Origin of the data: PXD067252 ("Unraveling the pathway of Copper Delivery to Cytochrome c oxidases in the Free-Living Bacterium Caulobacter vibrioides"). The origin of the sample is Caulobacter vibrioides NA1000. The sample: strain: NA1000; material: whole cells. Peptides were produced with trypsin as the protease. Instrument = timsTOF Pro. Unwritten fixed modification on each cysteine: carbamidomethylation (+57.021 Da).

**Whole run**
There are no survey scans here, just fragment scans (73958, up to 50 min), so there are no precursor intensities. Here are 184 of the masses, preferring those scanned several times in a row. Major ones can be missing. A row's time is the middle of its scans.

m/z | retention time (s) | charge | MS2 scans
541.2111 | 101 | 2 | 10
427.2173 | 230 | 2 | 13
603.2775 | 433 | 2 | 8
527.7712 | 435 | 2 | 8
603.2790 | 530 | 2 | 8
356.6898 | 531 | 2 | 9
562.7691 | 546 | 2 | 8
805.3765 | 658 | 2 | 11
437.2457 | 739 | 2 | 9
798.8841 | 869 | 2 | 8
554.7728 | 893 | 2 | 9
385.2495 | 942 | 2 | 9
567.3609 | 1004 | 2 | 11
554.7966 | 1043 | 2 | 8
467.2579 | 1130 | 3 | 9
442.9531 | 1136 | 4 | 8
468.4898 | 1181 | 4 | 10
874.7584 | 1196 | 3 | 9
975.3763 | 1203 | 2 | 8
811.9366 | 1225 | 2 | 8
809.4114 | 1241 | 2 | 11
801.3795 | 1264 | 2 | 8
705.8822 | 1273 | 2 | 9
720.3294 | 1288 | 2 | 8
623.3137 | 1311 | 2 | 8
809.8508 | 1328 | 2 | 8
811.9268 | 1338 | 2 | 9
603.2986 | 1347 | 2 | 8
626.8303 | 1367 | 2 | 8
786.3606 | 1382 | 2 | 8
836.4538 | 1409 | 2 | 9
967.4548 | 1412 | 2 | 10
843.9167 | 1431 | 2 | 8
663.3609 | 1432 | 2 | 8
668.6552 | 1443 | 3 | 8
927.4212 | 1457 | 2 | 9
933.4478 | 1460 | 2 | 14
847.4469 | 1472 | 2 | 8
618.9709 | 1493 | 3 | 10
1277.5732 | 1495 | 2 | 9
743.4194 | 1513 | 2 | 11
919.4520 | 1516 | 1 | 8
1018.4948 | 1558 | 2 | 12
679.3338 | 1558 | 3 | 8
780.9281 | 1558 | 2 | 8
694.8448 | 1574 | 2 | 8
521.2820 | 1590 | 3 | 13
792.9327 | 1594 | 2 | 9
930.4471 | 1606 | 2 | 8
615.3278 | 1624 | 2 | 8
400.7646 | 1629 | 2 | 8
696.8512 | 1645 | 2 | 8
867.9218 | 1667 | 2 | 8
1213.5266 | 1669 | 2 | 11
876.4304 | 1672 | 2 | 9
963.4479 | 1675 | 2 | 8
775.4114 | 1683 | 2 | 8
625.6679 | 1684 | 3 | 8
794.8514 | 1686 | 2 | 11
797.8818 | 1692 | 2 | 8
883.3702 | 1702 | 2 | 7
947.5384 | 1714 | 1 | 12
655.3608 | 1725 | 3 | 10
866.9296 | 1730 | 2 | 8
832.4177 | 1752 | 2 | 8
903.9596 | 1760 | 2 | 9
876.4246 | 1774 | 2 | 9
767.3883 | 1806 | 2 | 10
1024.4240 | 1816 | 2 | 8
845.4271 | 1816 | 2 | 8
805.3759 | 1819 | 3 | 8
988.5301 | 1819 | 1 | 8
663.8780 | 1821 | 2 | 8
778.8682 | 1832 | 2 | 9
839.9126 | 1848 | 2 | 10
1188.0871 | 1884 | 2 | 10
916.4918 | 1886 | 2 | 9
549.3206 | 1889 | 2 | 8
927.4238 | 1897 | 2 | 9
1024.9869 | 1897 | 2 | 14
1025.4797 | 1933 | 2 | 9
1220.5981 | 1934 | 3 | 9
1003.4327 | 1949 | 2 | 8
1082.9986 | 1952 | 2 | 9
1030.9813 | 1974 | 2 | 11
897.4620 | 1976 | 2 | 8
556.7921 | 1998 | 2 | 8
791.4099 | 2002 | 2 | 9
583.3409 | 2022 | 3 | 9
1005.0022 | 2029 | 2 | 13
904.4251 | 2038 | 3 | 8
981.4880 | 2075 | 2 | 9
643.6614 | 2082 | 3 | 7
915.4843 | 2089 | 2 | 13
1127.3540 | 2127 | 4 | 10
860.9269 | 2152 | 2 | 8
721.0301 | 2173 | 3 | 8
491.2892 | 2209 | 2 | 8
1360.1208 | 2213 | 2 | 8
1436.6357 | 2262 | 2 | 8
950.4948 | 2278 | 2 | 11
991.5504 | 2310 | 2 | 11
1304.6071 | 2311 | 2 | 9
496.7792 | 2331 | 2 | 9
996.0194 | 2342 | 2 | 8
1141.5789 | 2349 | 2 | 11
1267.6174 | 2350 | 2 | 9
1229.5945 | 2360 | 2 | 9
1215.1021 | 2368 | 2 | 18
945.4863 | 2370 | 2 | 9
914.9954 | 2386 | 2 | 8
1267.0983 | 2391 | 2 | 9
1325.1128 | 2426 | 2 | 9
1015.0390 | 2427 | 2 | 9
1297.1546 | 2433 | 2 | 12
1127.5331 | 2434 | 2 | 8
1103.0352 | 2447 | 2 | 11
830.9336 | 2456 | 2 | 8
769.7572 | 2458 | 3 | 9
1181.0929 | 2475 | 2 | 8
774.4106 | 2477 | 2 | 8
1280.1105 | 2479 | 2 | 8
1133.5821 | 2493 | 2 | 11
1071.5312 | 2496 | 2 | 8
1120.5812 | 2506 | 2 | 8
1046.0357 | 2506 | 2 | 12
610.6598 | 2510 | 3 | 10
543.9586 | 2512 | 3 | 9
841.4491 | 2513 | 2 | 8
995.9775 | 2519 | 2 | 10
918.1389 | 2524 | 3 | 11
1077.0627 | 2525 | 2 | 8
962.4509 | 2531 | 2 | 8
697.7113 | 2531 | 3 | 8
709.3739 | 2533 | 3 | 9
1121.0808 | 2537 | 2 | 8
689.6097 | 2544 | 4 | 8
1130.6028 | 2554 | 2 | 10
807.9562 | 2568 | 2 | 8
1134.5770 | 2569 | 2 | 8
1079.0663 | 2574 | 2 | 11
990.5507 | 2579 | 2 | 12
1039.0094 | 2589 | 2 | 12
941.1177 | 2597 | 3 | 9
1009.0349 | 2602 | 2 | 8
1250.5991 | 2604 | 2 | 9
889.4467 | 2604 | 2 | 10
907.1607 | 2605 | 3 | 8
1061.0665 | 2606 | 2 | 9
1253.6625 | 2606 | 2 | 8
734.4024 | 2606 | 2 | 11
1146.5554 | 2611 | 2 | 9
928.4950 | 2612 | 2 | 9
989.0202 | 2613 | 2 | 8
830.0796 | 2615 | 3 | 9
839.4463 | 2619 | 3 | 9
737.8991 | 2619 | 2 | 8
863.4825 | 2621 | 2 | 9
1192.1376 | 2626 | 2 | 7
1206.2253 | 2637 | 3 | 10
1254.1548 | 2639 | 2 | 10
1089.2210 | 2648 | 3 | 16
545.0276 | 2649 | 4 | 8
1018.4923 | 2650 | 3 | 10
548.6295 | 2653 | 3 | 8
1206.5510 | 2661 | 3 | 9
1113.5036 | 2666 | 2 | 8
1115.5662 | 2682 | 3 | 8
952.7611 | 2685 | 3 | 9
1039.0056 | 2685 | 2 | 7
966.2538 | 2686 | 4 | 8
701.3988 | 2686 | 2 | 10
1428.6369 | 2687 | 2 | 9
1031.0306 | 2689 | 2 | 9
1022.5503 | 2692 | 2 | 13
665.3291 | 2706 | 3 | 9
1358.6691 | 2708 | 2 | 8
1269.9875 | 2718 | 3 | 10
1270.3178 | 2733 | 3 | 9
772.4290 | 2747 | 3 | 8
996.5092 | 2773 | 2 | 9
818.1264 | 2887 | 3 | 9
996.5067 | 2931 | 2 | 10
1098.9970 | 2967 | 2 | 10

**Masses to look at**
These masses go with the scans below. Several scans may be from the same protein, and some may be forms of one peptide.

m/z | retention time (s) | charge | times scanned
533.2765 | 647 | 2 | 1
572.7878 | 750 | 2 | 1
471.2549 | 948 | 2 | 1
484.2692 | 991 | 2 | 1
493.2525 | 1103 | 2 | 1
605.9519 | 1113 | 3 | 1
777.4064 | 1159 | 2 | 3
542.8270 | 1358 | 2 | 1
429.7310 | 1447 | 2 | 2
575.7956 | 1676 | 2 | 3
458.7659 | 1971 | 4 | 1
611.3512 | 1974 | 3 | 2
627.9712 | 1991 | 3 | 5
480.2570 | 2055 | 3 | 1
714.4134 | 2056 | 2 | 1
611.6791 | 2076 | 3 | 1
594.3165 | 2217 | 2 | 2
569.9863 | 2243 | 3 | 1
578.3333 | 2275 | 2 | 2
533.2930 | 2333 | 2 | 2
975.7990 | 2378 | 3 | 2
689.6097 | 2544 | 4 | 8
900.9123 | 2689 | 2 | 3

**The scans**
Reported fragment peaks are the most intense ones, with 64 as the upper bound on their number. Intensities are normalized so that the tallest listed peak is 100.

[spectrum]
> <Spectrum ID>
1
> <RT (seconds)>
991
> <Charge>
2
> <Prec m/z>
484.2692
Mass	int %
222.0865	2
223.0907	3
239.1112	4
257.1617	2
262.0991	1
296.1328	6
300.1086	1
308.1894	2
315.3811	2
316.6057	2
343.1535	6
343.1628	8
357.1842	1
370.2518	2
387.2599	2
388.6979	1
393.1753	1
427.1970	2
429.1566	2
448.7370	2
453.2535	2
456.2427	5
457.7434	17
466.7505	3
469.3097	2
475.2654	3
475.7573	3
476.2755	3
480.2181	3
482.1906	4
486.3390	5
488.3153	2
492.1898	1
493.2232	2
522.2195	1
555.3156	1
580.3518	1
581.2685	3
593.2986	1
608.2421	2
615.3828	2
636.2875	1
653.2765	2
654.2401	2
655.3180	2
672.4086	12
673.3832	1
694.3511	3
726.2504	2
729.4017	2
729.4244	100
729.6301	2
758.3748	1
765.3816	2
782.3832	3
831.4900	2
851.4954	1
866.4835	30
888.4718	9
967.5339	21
Best candidate: THGGEVLVR (99%)
Protein: LexA-related transcriptional repressor (CCNA_00080, A0A0H3C567)
Ions assigned: 729.4244 is y7; 866.4835 is y8; 967.5339 is p; 672.4086 is y6; 343.1628 is GGEV internal; 296.1328 is b3; 486.3390 is y4; 239.1112 is b2; 482.1906 is b5; 475.2654 is p-H2O++; 581.2685 is b6; 694.3511 is b7; 475.7573 is p-NH3++; 308.1894 is y5++; 615.3828 is y5; 257.1617 is y2-NH3; 469.3097 is y4-NH3

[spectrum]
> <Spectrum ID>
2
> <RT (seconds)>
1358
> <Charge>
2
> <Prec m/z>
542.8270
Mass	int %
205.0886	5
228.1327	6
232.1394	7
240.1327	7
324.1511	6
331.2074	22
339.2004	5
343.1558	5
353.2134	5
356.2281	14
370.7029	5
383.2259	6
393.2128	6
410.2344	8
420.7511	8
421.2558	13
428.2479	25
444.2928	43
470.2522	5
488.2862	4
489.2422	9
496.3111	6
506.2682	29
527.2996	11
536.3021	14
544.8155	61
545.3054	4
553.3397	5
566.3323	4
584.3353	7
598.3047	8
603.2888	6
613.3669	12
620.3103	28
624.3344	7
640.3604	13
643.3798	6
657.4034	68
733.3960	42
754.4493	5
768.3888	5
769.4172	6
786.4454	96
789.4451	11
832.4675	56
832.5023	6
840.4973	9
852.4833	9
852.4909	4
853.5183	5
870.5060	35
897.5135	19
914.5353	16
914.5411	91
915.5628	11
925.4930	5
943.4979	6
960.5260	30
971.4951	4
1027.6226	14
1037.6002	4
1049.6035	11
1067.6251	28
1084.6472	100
Best candidate: GLKENVIVGR (99%)
Protein: DNA-directed RNA polymerase subunit beta' (rpoC, Q9AAU1)
Ions assigned: 1084.6472 is p; 786.4454 is y7; 914.5411 is y8; 657.4034 is y6; 444.2928 is y4; 428.2479 is b4; 331.2074 is y3; 897.5135 is y8-NH3; 1027.6226 is y9; 410.2344 is b4-H2O; 232.1394 is y2; 624.3344 is b6-NH3; 769.4172 is y7-NH3; 853.5183 is b8; 754.4493 is b7

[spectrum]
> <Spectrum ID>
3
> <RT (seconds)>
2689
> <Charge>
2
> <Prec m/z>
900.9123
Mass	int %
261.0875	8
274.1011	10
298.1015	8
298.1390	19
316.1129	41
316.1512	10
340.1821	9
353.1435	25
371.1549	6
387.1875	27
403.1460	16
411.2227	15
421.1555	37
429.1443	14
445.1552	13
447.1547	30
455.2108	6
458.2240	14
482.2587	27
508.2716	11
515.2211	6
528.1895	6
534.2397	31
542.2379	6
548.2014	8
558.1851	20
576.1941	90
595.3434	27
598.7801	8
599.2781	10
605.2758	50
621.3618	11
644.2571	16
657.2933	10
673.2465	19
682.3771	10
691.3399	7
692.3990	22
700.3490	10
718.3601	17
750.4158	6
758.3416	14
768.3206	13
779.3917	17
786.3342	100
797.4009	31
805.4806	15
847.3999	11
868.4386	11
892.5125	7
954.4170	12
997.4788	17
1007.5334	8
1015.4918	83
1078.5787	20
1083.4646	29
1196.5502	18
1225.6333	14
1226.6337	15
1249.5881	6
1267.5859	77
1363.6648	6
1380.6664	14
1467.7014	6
Best candidate: EDAMEPLPAEIALSDAE (99%)
Protein: DNA-directed RNA polymerase subunit beta' (rpoC, Q9AAU1)
Ions assigned: 786.3342 is b7; 576.1941 is b5; 1015.4918 is y10; 1267.5859 is b12; 605.2758 is y6; 316.1129 is b3; 421.1555 is y4; 534.2397 is y5; 447.1547 is b4; 1083.4646 is b10; 595.3434 is PAEIAL internal; 482.2587 is PAEIA internal; 387.1875 is ALSD internal; 558.1851 is b5-H2O; 673.2465 is b6; 298.1390 is PAE internal; 1196.5502 is b11; 718.3601 is y7; 997.4788 is y10-H2O; 403.1460 is y4-H2O; 1226.6337 is y12 M+1; 411.2227 is LPAE internal; 429.1443 is b4-H2O; 1225.6333 is y12; 1380.6664 is b13; 758.3416 is a7; 768.3206 is b7-H2O; 954.4170 is b9; 847.3999 is y8; 621.3618 is PLPAEI internal; 508.2716 is PLPAE internal; 274.1011 is SDA internal; 700.3490 is y7-H2O; 316.1512 is LSD internal; 298.1015 is b3-H2O; 261.0875 is ME internal; 548.2014 is a5; 1467.7014 is b14

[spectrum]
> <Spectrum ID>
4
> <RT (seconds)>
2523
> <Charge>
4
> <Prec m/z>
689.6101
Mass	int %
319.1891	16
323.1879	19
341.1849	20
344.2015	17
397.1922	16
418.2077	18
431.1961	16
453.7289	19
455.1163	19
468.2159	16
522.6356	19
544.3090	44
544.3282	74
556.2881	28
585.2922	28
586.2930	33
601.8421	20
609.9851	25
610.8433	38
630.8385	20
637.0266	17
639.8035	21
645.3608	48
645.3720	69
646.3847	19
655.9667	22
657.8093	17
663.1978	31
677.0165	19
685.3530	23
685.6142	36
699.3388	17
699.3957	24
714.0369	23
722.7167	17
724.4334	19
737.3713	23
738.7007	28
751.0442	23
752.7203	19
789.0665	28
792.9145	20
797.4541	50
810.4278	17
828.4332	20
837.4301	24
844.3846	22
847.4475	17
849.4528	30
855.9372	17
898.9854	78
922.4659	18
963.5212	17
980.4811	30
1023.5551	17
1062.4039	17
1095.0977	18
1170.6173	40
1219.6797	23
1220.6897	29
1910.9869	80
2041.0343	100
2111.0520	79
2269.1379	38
Best candidate: IRAEDLVDGLSIREEVDEATGIAQR (90%)
Protein: DNA-directed RNA polymerase subunit beta' (rpoC, Q9AAU1)
Ions assigned: 2041.0343 is y19-NH3; 1910.9869 is b17; 2111.0520 is b19; 544.3282 is y5; 645.3720 is y6; 797.4541 is b7; 2269.1379 is b21; 586.2930 is y11-NH3++; 585.2922 is b5; 837.4301 is y15++; 737.3713 is y13++; 685.3530 is p-NH3++++; 341.1849 is b6-NH3++; 828.4332 is y8-NH3; 323.1879 is y6++

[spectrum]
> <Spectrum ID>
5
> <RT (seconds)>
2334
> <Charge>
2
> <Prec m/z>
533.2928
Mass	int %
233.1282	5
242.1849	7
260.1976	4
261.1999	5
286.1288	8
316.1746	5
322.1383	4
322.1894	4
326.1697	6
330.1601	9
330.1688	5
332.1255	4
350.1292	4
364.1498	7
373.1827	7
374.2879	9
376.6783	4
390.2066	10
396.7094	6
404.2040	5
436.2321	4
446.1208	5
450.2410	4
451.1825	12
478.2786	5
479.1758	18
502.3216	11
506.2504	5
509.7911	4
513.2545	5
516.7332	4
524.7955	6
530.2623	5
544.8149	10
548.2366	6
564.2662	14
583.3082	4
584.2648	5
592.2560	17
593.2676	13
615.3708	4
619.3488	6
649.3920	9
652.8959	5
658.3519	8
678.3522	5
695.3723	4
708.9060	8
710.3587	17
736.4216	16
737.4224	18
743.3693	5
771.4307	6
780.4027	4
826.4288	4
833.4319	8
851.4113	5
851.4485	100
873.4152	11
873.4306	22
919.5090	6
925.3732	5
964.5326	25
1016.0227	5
Best candidate: TLDSFELLK (99%)
Protein: Small-conductance mechanosensitive channel (CCNA_03095, A0A0H3CBE1)
Ions assigned: 851.4485 is y7; 964.5326 is y8; 479.1758 is DSFE internal; 736.4216 is y6; 564.2662 is b5; 502.3216 is y4; 649.3920 is y5; 833.4319 is y7-H2O; 242.1849 is y2-H2O; 364.1498 is SFE internal; 330.1688 is b3; 260.1976 is y2

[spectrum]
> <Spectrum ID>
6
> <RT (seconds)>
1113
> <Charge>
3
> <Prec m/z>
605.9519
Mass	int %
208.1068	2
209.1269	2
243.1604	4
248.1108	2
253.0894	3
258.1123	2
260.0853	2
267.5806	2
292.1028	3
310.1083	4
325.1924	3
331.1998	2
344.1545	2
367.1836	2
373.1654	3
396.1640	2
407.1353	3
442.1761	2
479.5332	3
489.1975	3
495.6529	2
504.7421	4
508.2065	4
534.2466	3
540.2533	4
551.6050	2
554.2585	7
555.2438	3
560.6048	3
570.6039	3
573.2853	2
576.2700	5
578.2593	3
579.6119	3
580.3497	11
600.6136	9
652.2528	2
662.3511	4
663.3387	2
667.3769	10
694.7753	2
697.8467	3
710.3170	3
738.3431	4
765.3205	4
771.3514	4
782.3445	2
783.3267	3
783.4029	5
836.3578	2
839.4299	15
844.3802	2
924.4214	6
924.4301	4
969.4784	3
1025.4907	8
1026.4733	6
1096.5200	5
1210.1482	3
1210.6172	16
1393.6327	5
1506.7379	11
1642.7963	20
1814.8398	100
Best candidate: GDHLDKPEFDKEQ(+0.98)EK (50%) or another sequence or form (50%)
Protein: DNA-directed RNA polymerase subunit beta' (rpoC, Q9AAU1), if the peptide is right
Ions assigned: 1506.7379 is y12; 1393.6327 is y11; 924.4301 is y7; 534.2466 is y4; 292.1028 is b3-H2O

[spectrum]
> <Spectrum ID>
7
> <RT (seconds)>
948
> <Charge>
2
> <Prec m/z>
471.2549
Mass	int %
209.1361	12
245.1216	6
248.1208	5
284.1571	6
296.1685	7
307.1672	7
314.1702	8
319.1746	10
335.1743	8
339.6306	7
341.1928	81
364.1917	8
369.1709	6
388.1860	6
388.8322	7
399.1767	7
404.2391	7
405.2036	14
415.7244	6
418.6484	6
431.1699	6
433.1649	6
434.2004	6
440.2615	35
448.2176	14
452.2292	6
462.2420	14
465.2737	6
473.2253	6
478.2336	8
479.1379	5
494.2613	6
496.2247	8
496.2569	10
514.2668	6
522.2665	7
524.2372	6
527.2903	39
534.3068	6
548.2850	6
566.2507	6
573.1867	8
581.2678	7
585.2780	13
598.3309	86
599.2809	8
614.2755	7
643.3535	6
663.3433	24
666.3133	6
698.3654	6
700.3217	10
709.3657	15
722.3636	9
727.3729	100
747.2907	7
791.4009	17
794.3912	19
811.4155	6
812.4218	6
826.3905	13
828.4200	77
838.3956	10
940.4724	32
Best candidate: LTEASVHGK (99%)
Protein: DNA-directed RNA polymerase subunit beta' (rpoC, Q9AAU1)
Ions assigned: 727.3729 is y7; 598.3309 is y6; 341.1928 is y3; 828.4200 is y8; 527.2903 is y5; 440.2615 is y4; 709.3657 is y7-H2O; 364.1917 is y7++

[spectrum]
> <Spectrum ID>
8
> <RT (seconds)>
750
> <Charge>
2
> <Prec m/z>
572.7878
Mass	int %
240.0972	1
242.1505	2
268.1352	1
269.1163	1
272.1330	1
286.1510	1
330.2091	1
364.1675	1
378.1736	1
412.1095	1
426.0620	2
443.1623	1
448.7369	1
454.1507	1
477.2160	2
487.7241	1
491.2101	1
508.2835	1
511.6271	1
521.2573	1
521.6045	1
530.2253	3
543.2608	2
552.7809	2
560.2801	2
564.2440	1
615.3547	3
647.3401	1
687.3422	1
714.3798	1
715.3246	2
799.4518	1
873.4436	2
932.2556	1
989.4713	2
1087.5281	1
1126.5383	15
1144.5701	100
Best candidate: unknown

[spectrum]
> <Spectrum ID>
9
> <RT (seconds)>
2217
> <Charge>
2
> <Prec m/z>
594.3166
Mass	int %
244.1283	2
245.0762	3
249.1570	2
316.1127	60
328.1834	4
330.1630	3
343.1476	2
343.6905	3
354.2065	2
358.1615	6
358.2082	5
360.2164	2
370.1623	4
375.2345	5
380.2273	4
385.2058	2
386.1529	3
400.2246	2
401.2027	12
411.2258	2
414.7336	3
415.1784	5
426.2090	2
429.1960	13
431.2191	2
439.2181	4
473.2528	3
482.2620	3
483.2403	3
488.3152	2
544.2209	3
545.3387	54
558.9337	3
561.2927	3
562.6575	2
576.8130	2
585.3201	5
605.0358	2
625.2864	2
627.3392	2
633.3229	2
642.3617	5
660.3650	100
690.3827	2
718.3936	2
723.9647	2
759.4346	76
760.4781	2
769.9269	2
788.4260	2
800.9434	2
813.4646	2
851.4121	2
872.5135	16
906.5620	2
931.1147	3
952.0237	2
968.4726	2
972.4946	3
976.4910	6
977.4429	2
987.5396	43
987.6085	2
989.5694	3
Best candidate: AEDLVDGLSIR (99%)
Protein: DNA-directed RNA polymerase subunit beta' (rpoC, Q9AAU1)
Ions assigned: 660.3650 is y6; 759.4346 is y7; 316.1127 is b3; 545.3387 is y5; 987.5396 is y9; 872.5135 is y8; 429.1960 is b4; 401.2027 is a4; 358.1615 is EDL internal; 375.2345 is y3; 642.3617 is y6-H2O; 358.2082 is y3-NH3; 328.1834 is DLV internal; 245.0762 is ED internal; 488.3152 is y4; 385.2058 is LVDG internal; 625.2864 is b6-H2O

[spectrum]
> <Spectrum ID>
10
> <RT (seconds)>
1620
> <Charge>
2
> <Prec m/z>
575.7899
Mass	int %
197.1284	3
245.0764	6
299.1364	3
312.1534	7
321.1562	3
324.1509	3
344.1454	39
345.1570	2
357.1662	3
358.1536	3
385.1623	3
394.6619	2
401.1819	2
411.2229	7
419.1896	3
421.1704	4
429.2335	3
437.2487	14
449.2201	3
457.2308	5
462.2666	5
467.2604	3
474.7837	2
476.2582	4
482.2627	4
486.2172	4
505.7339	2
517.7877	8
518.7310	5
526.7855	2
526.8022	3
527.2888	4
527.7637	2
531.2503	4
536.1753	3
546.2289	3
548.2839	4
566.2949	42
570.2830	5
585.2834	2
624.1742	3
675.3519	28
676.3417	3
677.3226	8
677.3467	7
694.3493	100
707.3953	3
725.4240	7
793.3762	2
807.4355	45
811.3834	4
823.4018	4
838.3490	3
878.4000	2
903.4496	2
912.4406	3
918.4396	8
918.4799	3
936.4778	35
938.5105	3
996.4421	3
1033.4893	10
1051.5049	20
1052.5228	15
Best candidate: VDEIQEVYR (99%)
Protein: DNA-directed RNA polymerase subunit beta' (rpoC, Q9AAU1)
Ions assigned: 694.3493 is y5; 807.4355 is y6; 566.2949 is y4; 344.1454 is b3; 936.4778 is y7; 1051.5049 is y8; 437.2487 is y3; 1033.4893 is y8-H2O; 677.3226 is y5-NH3; 245.0764 is DE internal; 457.2308 is b4; 486.2172 is DEIQ internal; 548.2839 is y4-H2O; 321.1562 is y2-NH3; 676.3417 is y5-H2O; 918.4799 is y7-H2O; 429.2335 is a4; 585.2834 is b5

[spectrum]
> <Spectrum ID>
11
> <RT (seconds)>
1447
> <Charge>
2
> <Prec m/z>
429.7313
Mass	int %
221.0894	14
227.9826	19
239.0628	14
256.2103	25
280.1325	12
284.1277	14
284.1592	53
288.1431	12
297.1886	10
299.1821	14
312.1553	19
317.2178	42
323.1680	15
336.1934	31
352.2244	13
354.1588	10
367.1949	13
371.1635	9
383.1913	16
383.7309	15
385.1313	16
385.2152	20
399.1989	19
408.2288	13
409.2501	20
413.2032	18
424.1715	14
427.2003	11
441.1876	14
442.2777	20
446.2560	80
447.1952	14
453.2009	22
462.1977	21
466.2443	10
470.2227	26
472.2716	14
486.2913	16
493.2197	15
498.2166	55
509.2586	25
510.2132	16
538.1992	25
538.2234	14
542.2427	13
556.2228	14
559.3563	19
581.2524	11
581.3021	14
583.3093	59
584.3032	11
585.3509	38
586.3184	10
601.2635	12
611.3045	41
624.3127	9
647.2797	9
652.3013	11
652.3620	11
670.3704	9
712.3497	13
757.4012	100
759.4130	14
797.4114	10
Best candidate: TDT(-18.01)LEGLK (55%) or TD(-18.01)TLEGLK (25%) or T(-18.01)DTLEGLK (5%) or another sequence or form (15%)
The doubt is over which residue is modified.
Protein: DNA-directed RNA polymerase subunit beta' (rpoC, Q9AAU1)
Ions assigned under the best match: 757.4012 is y7; 446.2560 is y4; 317.2178 is y3; 312.1553 is DT(-18.01)L internal; 413.2032 is b4; 383.1913 is T(-18.01)LEG internal; 542.2427 is b5; 712.3497 is b7; 581.2524 is b6-H2O

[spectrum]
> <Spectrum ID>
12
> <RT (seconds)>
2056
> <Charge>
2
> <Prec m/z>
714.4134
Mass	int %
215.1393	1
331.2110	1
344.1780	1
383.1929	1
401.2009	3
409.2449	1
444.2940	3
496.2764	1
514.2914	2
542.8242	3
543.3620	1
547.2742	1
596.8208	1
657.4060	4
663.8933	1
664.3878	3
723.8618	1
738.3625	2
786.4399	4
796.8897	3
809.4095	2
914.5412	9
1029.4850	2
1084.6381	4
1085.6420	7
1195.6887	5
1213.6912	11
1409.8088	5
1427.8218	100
Relative to scan 2, this peptide measures about 343.17 Da heavier. The peaks in common include that scan's y3, y4, y6, y7 and y8.
Best candidate: TLEGLKENVIVGR (99%)
Protein: DNA-directed RNA polymerase subunit beta' (rpoC, Q9AAU1)
Ions assigned: 1427.8218 is p; 1213.6912 is y11; 914.5412 is y8; 1195.6887 is y11-H2O; 657.4060 is y6; 786.4399 is y7; 1084.6381 is y10; 542.8242 is y10++; 444.2940 is y4; 401.2009 is b4; 514.2914 is b5; 383.1929 is b4-H2O; 344.1780 is b3; 543.3620 is y5; 663.8933 is y12++; 215.1393 is b2; 331.2110 is y3; 496.2764 is b5-H2O

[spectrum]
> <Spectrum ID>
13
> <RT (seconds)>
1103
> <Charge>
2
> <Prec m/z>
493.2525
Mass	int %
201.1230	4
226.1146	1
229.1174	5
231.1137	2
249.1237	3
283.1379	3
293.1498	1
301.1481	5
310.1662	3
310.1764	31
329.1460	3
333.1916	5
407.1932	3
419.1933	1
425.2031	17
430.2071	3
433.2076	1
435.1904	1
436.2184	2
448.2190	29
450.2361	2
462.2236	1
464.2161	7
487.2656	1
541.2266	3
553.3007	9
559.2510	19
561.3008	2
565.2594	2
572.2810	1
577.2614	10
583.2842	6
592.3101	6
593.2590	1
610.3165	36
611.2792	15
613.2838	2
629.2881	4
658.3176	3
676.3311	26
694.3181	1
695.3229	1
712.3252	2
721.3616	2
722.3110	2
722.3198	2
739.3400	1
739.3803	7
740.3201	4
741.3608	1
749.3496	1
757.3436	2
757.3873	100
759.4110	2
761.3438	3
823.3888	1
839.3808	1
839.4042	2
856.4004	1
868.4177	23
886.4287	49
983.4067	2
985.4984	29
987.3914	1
Best candidate: VEFGKDYK (99%)
Protein: DNA-directed RNA polymerase subunit beta' (rpoC, Q9AAU1)
Ions assigned: 757.3873 is y6; 886.4287 is y7; 610.3165 is y5; 310.1764 is y2; 985.4984 is p; 448.2190 is FGKD internal; 676.3311 is b6; 868.4177 is y7-H2O; 425.2031 is y3; 553.3007 is y4; 739.3803 is y6-H2O; 464.2161 is GKDY internal; 592.3101 is y5-H2O; 301.1481 is GKD internal; 229.1174 is b2; 333.1916 is FGK internal; 201.1230 is a2; 407.1932 is y3-H2O; 658.3176 is b6-H2O; 839.4042 is b7; 561.3008 is b5; 433.2076 is b4; 293.1498 is y2-NH3

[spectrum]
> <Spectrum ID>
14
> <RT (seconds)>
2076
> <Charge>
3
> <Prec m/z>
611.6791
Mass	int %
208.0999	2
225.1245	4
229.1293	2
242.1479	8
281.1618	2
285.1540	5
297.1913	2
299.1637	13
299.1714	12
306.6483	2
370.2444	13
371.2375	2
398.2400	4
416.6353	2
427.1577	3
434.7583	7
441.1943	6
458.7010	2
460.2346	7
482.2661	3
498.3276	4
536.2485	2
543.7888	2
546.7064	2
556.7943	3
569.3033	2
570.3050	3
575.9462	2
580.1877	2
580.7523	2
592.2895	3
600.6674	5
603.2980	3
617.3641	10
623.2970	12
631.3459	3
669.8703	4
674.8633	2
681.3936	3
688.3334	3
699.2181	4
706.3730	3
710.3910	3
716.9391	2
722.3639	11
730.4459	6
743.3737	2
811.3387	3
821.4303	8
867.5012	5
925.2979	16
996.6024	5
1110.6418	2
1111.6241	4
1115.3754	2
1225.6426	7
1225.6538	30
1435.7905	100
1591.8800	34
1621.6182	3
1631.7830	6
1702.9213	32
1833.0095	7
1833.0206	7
Best candidate: LQGVPIN(+0.98)DKHIETIVR (95%)
Protein: DNA-directed RNA polymerase subunit beta' (rpoC, Q9AAU1)
Ions assigned: 1435.7905 is y12; 1591.8800 is y14; 1702.9213 is y15-NH3; 1225.6538 is y10; 370.2444 is y3-NH3; 299.1714 is b3; 617.3641 is y5; 242.1479 is b2; 1833.0206 is p; 730.4459 is y6; 867.5012 is y7; 285.1540 is QGV internal; 398.2400 is b4; 225.1245 is b2-NH3; 669.8703 is y11++; 706.3730 is b7-NH3; 281.1618 is b3-H2O

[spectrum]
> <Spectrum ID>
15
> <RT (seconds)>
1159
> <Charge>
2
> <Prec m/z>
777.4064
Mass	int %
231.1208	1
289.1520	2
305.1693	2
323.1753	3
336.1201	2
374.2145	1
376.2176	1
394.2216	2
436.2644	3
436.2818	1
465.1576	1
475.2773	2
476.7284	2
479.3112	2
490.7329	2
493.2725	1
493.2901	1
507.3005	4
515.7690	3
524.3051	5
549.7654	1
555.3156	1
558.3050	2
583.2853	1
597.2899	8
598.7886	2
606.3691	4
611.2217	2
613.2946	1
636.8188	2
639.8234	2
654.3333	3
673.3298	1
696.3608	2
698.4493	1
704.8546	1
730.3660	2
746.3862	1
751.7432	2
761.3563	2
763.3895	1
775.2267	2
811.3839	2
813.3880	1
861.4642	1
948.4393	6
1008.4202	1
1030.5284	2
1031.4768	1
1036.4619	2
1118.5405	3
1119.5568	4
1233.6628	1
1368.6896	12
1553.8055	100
Best candidate: GKHIAVHDGDYITK (99%)
Protein: DNA-directed RNA polymerase subunit beta' (rpoC, Q9AAU1)
Ions assigned: 1553.8055 is p; 1368.6896 is y12; 597.2899 is b11++; 948.4393 is y8; 524.3051 is y4; 606.3691 is b6; 507.3005 is b5; 436.2644 is b4; 1118.5405 is y10; 305.1693 is b3-H2O; 696.3608 is y6; 811.3839 is y7; 336.1201 is GDY internal

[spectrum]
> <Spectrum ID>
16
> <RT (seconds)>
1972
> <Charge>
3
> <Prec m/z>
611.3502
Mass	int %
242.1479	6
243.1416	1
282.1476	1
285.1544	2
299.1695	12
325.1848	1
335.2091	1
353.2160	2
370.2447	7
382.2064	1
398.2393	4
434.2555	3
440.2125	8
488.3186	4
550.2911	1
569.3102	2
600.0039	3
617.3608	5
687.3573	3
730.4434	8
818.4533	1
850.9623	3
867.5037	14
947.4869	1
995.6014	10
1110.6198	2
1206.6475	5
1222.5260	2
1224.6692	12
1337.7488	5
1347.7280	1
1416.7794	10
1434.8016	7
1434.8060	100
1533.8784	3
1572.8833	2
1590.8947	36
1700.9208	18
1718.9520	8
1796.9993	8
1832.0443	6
Compared with scan 14, this peptide measures about 0.99 Da lighter. Recurring here: scan 14's b2, b3, b4, y5, y6 and y7. Moved by the same mass: that scan's y10 to 1224.6692, y12 to 1434.8060, y14 to 1590.8947.
Best candidate: LQGVPINDKHIETIVR (99%)
Protein: DNA-directed RNA polymerase subunit beta' (rpoC, Q9AAU1)
Ions assigned: 1434.8060 is y12; 1590.8947 is y14; 867.5037 is y7; 1224.6692 is y10; 299.1695 is b3; 995.6014 is y8; 730.4434 is y6; 1718.9520 is y15; 440.2125 is PIND internal; 370.2447 is y3-NH3; 1832.0443 is p; 242.1479 is b2; 617.3608 is y5; 1206.6475 is y10-H2O; 1337.7488 is y11; 398.2393 is b4; 488.3186 is y4; 434.2555 is y7++; 1533.8784 is y13; 1572.8833 is y14-H2O; 1110.6198 is y9; 285.1544 is QGV internal; 282.1476 is b3-NH3; 325.1848 is PIN internal; 382.2064 is QGVP internal

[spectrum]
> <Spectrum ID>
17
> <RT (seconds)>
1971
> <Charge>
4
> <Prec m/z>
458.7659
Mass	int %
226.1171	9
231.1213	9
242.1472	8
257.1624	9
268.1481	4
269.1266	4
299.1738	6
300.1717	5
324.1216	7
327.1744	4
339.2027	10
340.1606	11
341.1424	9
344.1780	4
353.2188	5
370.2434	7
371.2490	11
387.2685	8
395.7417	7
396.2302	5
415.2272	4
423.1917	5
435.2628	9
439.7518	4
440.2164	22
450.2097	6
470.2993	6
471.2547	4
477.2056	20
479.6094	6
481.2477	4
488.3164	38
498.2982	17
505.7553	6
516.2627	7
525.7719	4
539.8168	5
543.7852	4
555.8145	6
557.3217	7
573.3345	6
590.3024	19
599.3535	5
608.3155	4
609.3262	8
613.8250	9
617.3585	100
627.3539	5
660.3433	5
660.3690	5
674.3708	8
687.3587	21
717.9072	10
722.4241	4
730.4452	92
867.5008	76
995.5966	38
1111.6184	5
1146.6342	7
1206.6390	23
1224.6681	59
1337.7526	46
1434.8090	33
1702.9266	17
Same neutral mass as scan 16, at another charge and at about the same time. The peaks in common include that scan's y4, y5, y6, y7, y8, y10, y11 and y12.
Best candidate: LQGVPINDKHIETIVR (99%)
Protein: DNA-directed RNA polymerase subunit beta' (rpoC, Q9AAU1)
Ions assigned: 617.3585 is y5; 730.4452 is y6; 867.5008 is y7; 1224.6681 is y10; 1337.7526 is y11; 488.3164 is y4; 995.5966 is y8; 1434.8090 is y12; 1206.6390 is y10-H2O; 498.2982 is y8++; 717.9072 is y12++; 257.1624 is y2-NH3; 387.2685 is y3; 242.1472 is b2; 370.2434 is y3-NH3; 555.8145 is y9++; 299.1738 is b3; 470.2993 is y4-H2O; 599.3535 is y5-H2O; 660.3690 is y11-H2O++; 471.2547 is INDK internal; 344.1780 is IET internal; 722.4241 is b7

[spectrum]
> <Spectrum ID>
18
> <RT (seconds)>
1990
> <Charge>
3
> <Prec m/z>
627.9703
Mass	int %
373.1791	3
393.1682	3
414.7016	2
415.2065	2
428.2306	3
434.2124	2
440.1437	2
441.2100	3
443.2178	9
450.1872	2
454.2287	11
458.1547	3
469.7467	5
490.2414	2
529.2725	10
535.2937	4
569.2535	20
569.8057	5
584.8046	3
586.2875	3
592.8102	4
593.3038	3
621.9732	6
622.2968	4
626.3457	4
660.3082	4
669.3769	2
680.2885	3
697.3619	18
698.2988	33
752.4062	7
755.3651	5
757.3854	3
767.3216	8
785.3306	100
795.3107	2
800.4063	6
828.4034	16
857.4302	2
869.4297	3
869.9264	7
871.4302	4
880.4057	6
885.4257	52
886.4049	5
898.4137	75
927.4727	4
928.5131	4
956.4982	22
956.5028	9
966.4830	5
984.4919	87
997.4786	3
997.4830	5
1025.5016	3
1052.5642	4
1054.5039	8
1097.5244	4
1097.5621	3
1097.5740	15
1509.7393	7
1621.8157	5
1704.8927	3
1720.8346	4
Best candidate: GSDLRPAMGVLSEDGSYK (99%)
Protein: DNA-directed RNA polymerase subunit beta' (rpoC, Q9AAU1)
Ions assigned: 785.3306 is y7; 984.4919 is b10; 898.4137 is y8; 885.4257 is b9; 698.2988 is y6; 956.4982 is a10; 569.2535 is y5; 697.3619 is b7; 828.4034 is b8; 1097.5740 is b11; 454.2287 is y4; 529.2725 is b5; 443.2178 is b9++; 767.3216 is y7-H2O; 1054.5039 is y10; 1509.7393 is y14; 621.9732 is p-H2O+++; 880.4057 is y8-H2O; 800.4063 is a8; 966.4830 is b10-H2O; 755.3651 is y14++; 997.4830 is y9; 622.2968 is p-NH3+++; 1720.8346 is y16-NH3; 592.8102 is b12++; 869.4297 is y16++; 393.1682 is y7++; 680.2885 is y6-H2O; 490.2414 is y9-H2O++; 415.2065 is b8++ M+1; 414.7016 is b8++; 434.2124 is b9-H2O++; 857.4302 is a9

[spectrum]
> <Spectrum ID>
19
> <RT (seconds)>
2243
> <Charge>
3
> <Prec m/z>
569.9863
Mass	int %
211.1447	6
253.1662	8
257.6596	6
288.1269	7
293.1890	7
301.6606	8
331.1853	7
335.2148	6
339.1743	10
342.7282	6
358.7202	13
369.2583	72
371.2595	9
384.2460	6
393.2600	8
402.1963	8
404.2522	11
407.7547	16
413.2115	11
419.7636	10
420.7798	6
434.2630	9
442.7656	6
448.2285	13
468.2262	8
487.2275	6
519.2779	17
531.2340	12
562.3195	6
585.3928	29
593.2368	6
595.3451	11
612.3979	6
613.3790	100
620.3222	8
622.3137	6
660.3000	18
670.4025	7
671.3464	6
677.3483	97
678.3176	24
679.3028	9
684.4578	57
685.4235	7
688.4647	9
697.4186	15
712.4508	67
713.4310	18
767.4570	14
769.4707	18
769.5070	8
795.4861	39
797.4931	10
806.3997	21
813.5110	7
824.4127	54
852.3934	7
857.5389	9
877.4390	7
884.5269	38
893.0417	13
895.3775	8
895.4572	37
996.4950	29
Best candidate: LRVPFVTAFGTDKEK (99%)
Protein: Small-conductance mechanosensitive channel (CCNA_03095, A0A0H3CBE1)
Ions assigned: 613.3790 is b5; 677.3483 is y6; 369.2583 is b3; 712.4508 is b6; 684.4578 is a6; 824.4127 is y7; 795.4861 is b7-H2O; 884.5269 is b8; 895.4572 is y8; 996.4950 is y9; 806.3997 is y7-H2O; 519.2779 is y4; 448.2285 is y8++; 404.2522 is y3; 595.3451 is b11++; 339.1743 is y6++; 434.2630 is b8-NH3++; 301.6606 is y5-H2O++; 620.3222 is y5; 402.1963 is GTDK internal; 253.1662 is b2-NH3; 877.4390 is y8-H2O; 813.5110 is b7; 442.7656 is b8++

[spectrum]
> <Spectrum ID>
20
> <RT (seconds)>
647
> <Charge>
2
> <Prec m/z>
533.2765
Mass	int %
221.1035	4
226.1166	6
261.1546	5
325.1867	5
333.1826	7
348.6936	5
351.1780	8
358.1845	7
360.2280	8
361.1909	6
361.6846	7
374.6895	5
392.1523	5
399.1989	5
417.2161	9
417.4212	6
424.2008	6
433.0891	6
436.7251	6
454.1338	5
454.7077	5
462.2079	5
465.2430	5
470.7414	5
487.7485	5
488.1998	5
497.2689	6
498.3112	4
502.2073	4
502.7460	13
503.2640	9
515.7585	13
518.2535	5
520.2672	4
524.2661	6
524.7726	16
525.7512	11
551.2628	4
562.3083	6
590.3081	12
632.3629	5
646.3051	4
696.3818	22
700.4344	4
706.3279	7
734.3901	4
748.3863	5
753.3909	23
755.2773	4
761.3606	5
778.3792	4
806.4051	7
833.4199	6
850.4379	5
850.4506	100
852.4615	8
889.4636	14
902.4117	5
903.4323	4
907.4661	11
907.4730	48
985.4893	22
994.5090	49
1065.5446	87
Best candidate: unassigned

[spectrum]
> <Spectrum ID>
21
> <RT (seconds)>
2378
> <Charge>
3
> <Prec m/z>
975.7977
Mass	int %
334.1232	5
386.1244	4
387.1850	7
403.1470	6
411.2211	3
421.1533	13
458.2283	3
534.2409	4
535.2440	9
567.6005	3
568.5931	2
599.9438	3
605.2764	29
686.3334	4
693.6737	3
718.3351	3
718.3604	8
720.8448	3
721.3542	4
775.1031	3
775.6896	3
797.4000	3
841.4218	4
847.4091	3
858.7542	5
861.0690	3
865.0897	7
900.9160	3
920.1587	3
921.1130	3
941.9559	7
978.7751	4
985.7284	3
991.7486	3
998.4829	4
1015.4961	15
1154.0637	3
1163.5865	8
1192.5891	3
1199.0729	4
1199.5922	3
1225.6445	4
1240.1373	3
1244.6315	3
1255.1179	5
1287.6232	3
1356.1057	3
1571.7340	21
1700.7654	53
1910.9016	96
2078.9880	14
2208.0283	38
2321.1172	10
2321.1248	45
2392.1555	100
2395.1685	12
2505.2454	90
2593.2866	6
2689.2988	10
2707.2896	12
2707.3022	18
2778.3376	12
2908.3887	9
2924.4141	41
Against scan 3, the neutral mass is about 1124.56 Da heavier. Shared peaks include scan 3's y4, y5, y6, y7, y8, y10 and y12. Shifted by that mass: that scan's b4 to 1571.7340 (b13 here), b5 to 1700.7654 (b14 here), b7 to 1910.9016 (b16 here), b9 to 2078.9880 (b18 here), b10 to 2208.0283 (b19 here).
Best candidate: RDEQLAQQREDAMEPLPAEIALSDAE (99%)
Protein: DNA-directed RNA polymerase subunit beta' (rpoC, Q9AAU1)
Ions assigned: 2392.1555 is b21; 1910.9016 is b16; 2505.2454 is b22; 1700.7654 is b14; 2208.0283 is b19; 605.2764 is y6; 1571.7340 is b13; 2707.3022 is b24; 1015.4961 is y10; 2078.9880 is b18; 421.1533 is y4; 2778.3376 is b25; 2321.1172 is b20; 2689.2988 is b24-H2O; 718.3604 is y7; 387.1850 is ALSD internal; 403.1470 is y4-H2O; 334.1232 is y3; 534.2409 is y5; 1199.0729 is y22++; 841.4218 is b7; 1225.6445 is y12; 847.4091 is y8; 1287.6232 is b23-H2O++; 411.2211 is LPAE internal; 720.8448 is b12++

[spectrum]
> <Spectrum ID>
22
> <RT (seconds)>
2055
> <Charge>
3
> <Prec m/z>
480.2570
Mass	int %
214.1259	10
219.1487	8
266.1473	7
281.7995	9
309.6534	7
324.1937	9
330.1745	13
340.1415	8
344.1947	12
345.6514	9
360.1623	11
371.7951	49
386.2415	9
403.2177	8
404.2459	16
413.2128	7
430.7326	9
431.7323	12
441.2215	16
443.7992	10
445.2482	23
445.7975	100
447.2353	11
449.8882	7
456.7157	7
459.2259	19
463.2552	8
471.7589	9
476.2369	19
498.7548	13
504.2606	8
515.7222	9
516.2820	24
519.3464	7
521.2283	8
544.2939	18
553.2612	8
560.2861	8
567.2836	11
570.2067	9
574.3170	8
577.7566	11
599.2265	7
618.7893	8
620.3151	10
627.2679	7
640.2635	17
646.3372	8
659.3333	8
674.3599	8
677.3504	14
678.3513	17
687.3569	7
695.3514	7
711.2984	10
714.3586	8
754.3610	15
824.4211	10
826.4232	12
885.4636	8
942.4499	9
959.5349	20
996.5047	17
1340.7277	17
Against scan 19, the neutral mass is about 269.19 Da lighter. The peaks in common include scan 19's y3, y5, y6, y7 and y9. Moved by the same mass: that scan's b5 to 344.1947 (b3 here).
Best candidate: VPFVTAFGTDKEK (90%)
Protein: Small-conductance mechanosensitive channel (CCNA_03095, A0A0H3CBE1)
Ions assigned: 996.5047 is y9; 404.2459 is y3; 677.3504 is y6; 498.7548 is y9++; 330.1745 is y6-H2O++; 344.1947 is b3; 447.2353 is y12+++; 824.4211 is y7; 620.3151 is y5; 386.2415 is y3-H2O; 659.3333 is y6-H2O

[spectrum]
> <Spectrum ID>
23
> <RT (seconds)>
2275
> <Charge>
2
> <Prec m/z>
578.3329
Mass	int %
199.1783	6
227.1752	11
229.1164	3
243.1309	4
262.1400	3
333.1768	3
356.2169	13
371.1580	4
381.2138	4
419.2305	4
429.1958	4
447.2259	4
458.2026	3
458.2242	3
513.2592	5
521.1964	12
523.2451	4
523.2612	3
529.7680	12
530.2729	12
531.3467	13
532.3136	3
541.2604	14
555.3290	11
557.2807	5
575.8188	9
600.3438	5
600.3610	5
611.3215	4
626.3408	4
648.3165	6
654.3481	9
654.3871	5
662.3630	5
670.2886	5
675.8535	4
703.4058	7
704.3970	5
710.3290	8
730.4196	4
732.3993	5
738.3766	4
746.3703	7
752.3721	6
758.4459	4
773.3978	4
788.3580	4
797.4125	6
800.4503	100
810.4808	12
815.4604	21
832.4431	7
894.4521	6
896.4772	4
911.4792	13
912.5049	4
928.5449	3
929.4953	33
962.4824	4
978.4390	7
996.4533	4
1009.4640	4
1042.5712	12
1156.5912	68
Best candidate: ILEPGDTGLIK (99%)
Protein: DNA-directed RNA polymerase subunit beta' (rpoC, Q9AAU1)
Ions assigned: 800.4503 is y8; 929.4953 is y9; 541.2604 is PGDTGL internal; 531.3467 is y5; 356.2169 is b3; 911.4792 is y9-H2O; 1042.5712 is y10; 227.1752 is b2; 703.4058 is y7; 199.1783 is a2; 896.4772 is b9; 371.1580 is PGDT internal

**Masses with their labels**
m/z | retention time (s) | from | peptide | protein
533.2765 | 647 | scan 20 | unknown | -
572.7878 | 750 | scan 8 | unknown | -
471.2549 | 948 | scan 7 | LTEASVHGK | rpoC
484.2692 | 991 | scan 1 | THGGEVLVR | LexA-related transcriptional repressor (A0A0H3C567)
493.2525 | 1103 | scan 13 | VEFGKDYK | rpoC
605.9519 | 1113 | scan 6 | GDHLDKPEFDKEQ(+0.98)EK (uncertain) | rpoC, if the peptide is right
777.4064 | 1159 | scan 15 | GKHIAVHDGDYITK | rpoC
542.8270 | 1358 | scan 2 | GLKENVIVGR | rpoC
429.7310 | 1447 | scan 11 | TDT(-18.01)LEGLK (site uncertain) | rpoC
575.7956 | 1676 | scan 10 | VDEIQEVYR | rpoC
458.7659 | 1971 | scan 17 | LQGVPINDKHIETIVR | rpoC
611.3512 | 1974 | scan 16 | LQGVPINDKHIETIVR | rpoC
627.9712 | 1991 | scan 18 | GSDLRPAMGVLSEDGSYK | rpoC
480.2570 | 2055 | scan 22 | VPFVTAFGTDKEK | Small-conductance mechanosensitive channel (A0A0H3CBE1)
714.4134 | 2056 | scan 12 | TLEGLKENVIVGR | rpoC
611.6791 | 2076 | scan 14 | LQGVPIN(+0.98)DKHIETIVR | rpoC
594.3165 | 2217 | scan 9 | AEDLVDGLSIR | rpoC
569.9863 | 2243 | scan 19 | LRVPFVTAFGTDKEK | Small-conductance mechanosensitive channel (A0A0H3CBE1)
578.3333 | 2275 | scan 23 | ILEPGDTGLIK | rpoC
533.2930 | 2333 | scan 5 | TLDSFELLK | Small-conductance mechanosensitive channel (A0A0H3CBE1)
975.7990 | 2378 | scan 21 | RDEQLAQQREDAMEPLPAEIALSDAE | rpoC
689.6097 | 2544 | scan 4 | IRAEDLVDGLSIREEVDEATGIAQR | rpoC
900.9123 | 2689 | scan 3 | EDAMEPLPAEIALSDAE | rpoC

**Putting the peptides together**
- Scans 2, 3, 4, 7, 9, 10, 11, 12, 13, 14, 15, 16, 17, 18, 21 and 23: 14 peptides of DNA-directed RNA polymerase subunit beta' (rpoC, Q9AAU1). These scans cover residues 1028-1052, 1063-1080, 1154-1161, 1189-1202, 1230-1254, 1262-1272, 1328-1351 and 1371-1396 of its 1396 residues. Scan 6 may belong here too.
- Scans 5, 19 and 22: 3 peptides of Small-conductance mechanosensitive channel (CCNA_03095, A0A0H3CBE1). These scans cover residues 8-16 and 184-198 of its 341 residues.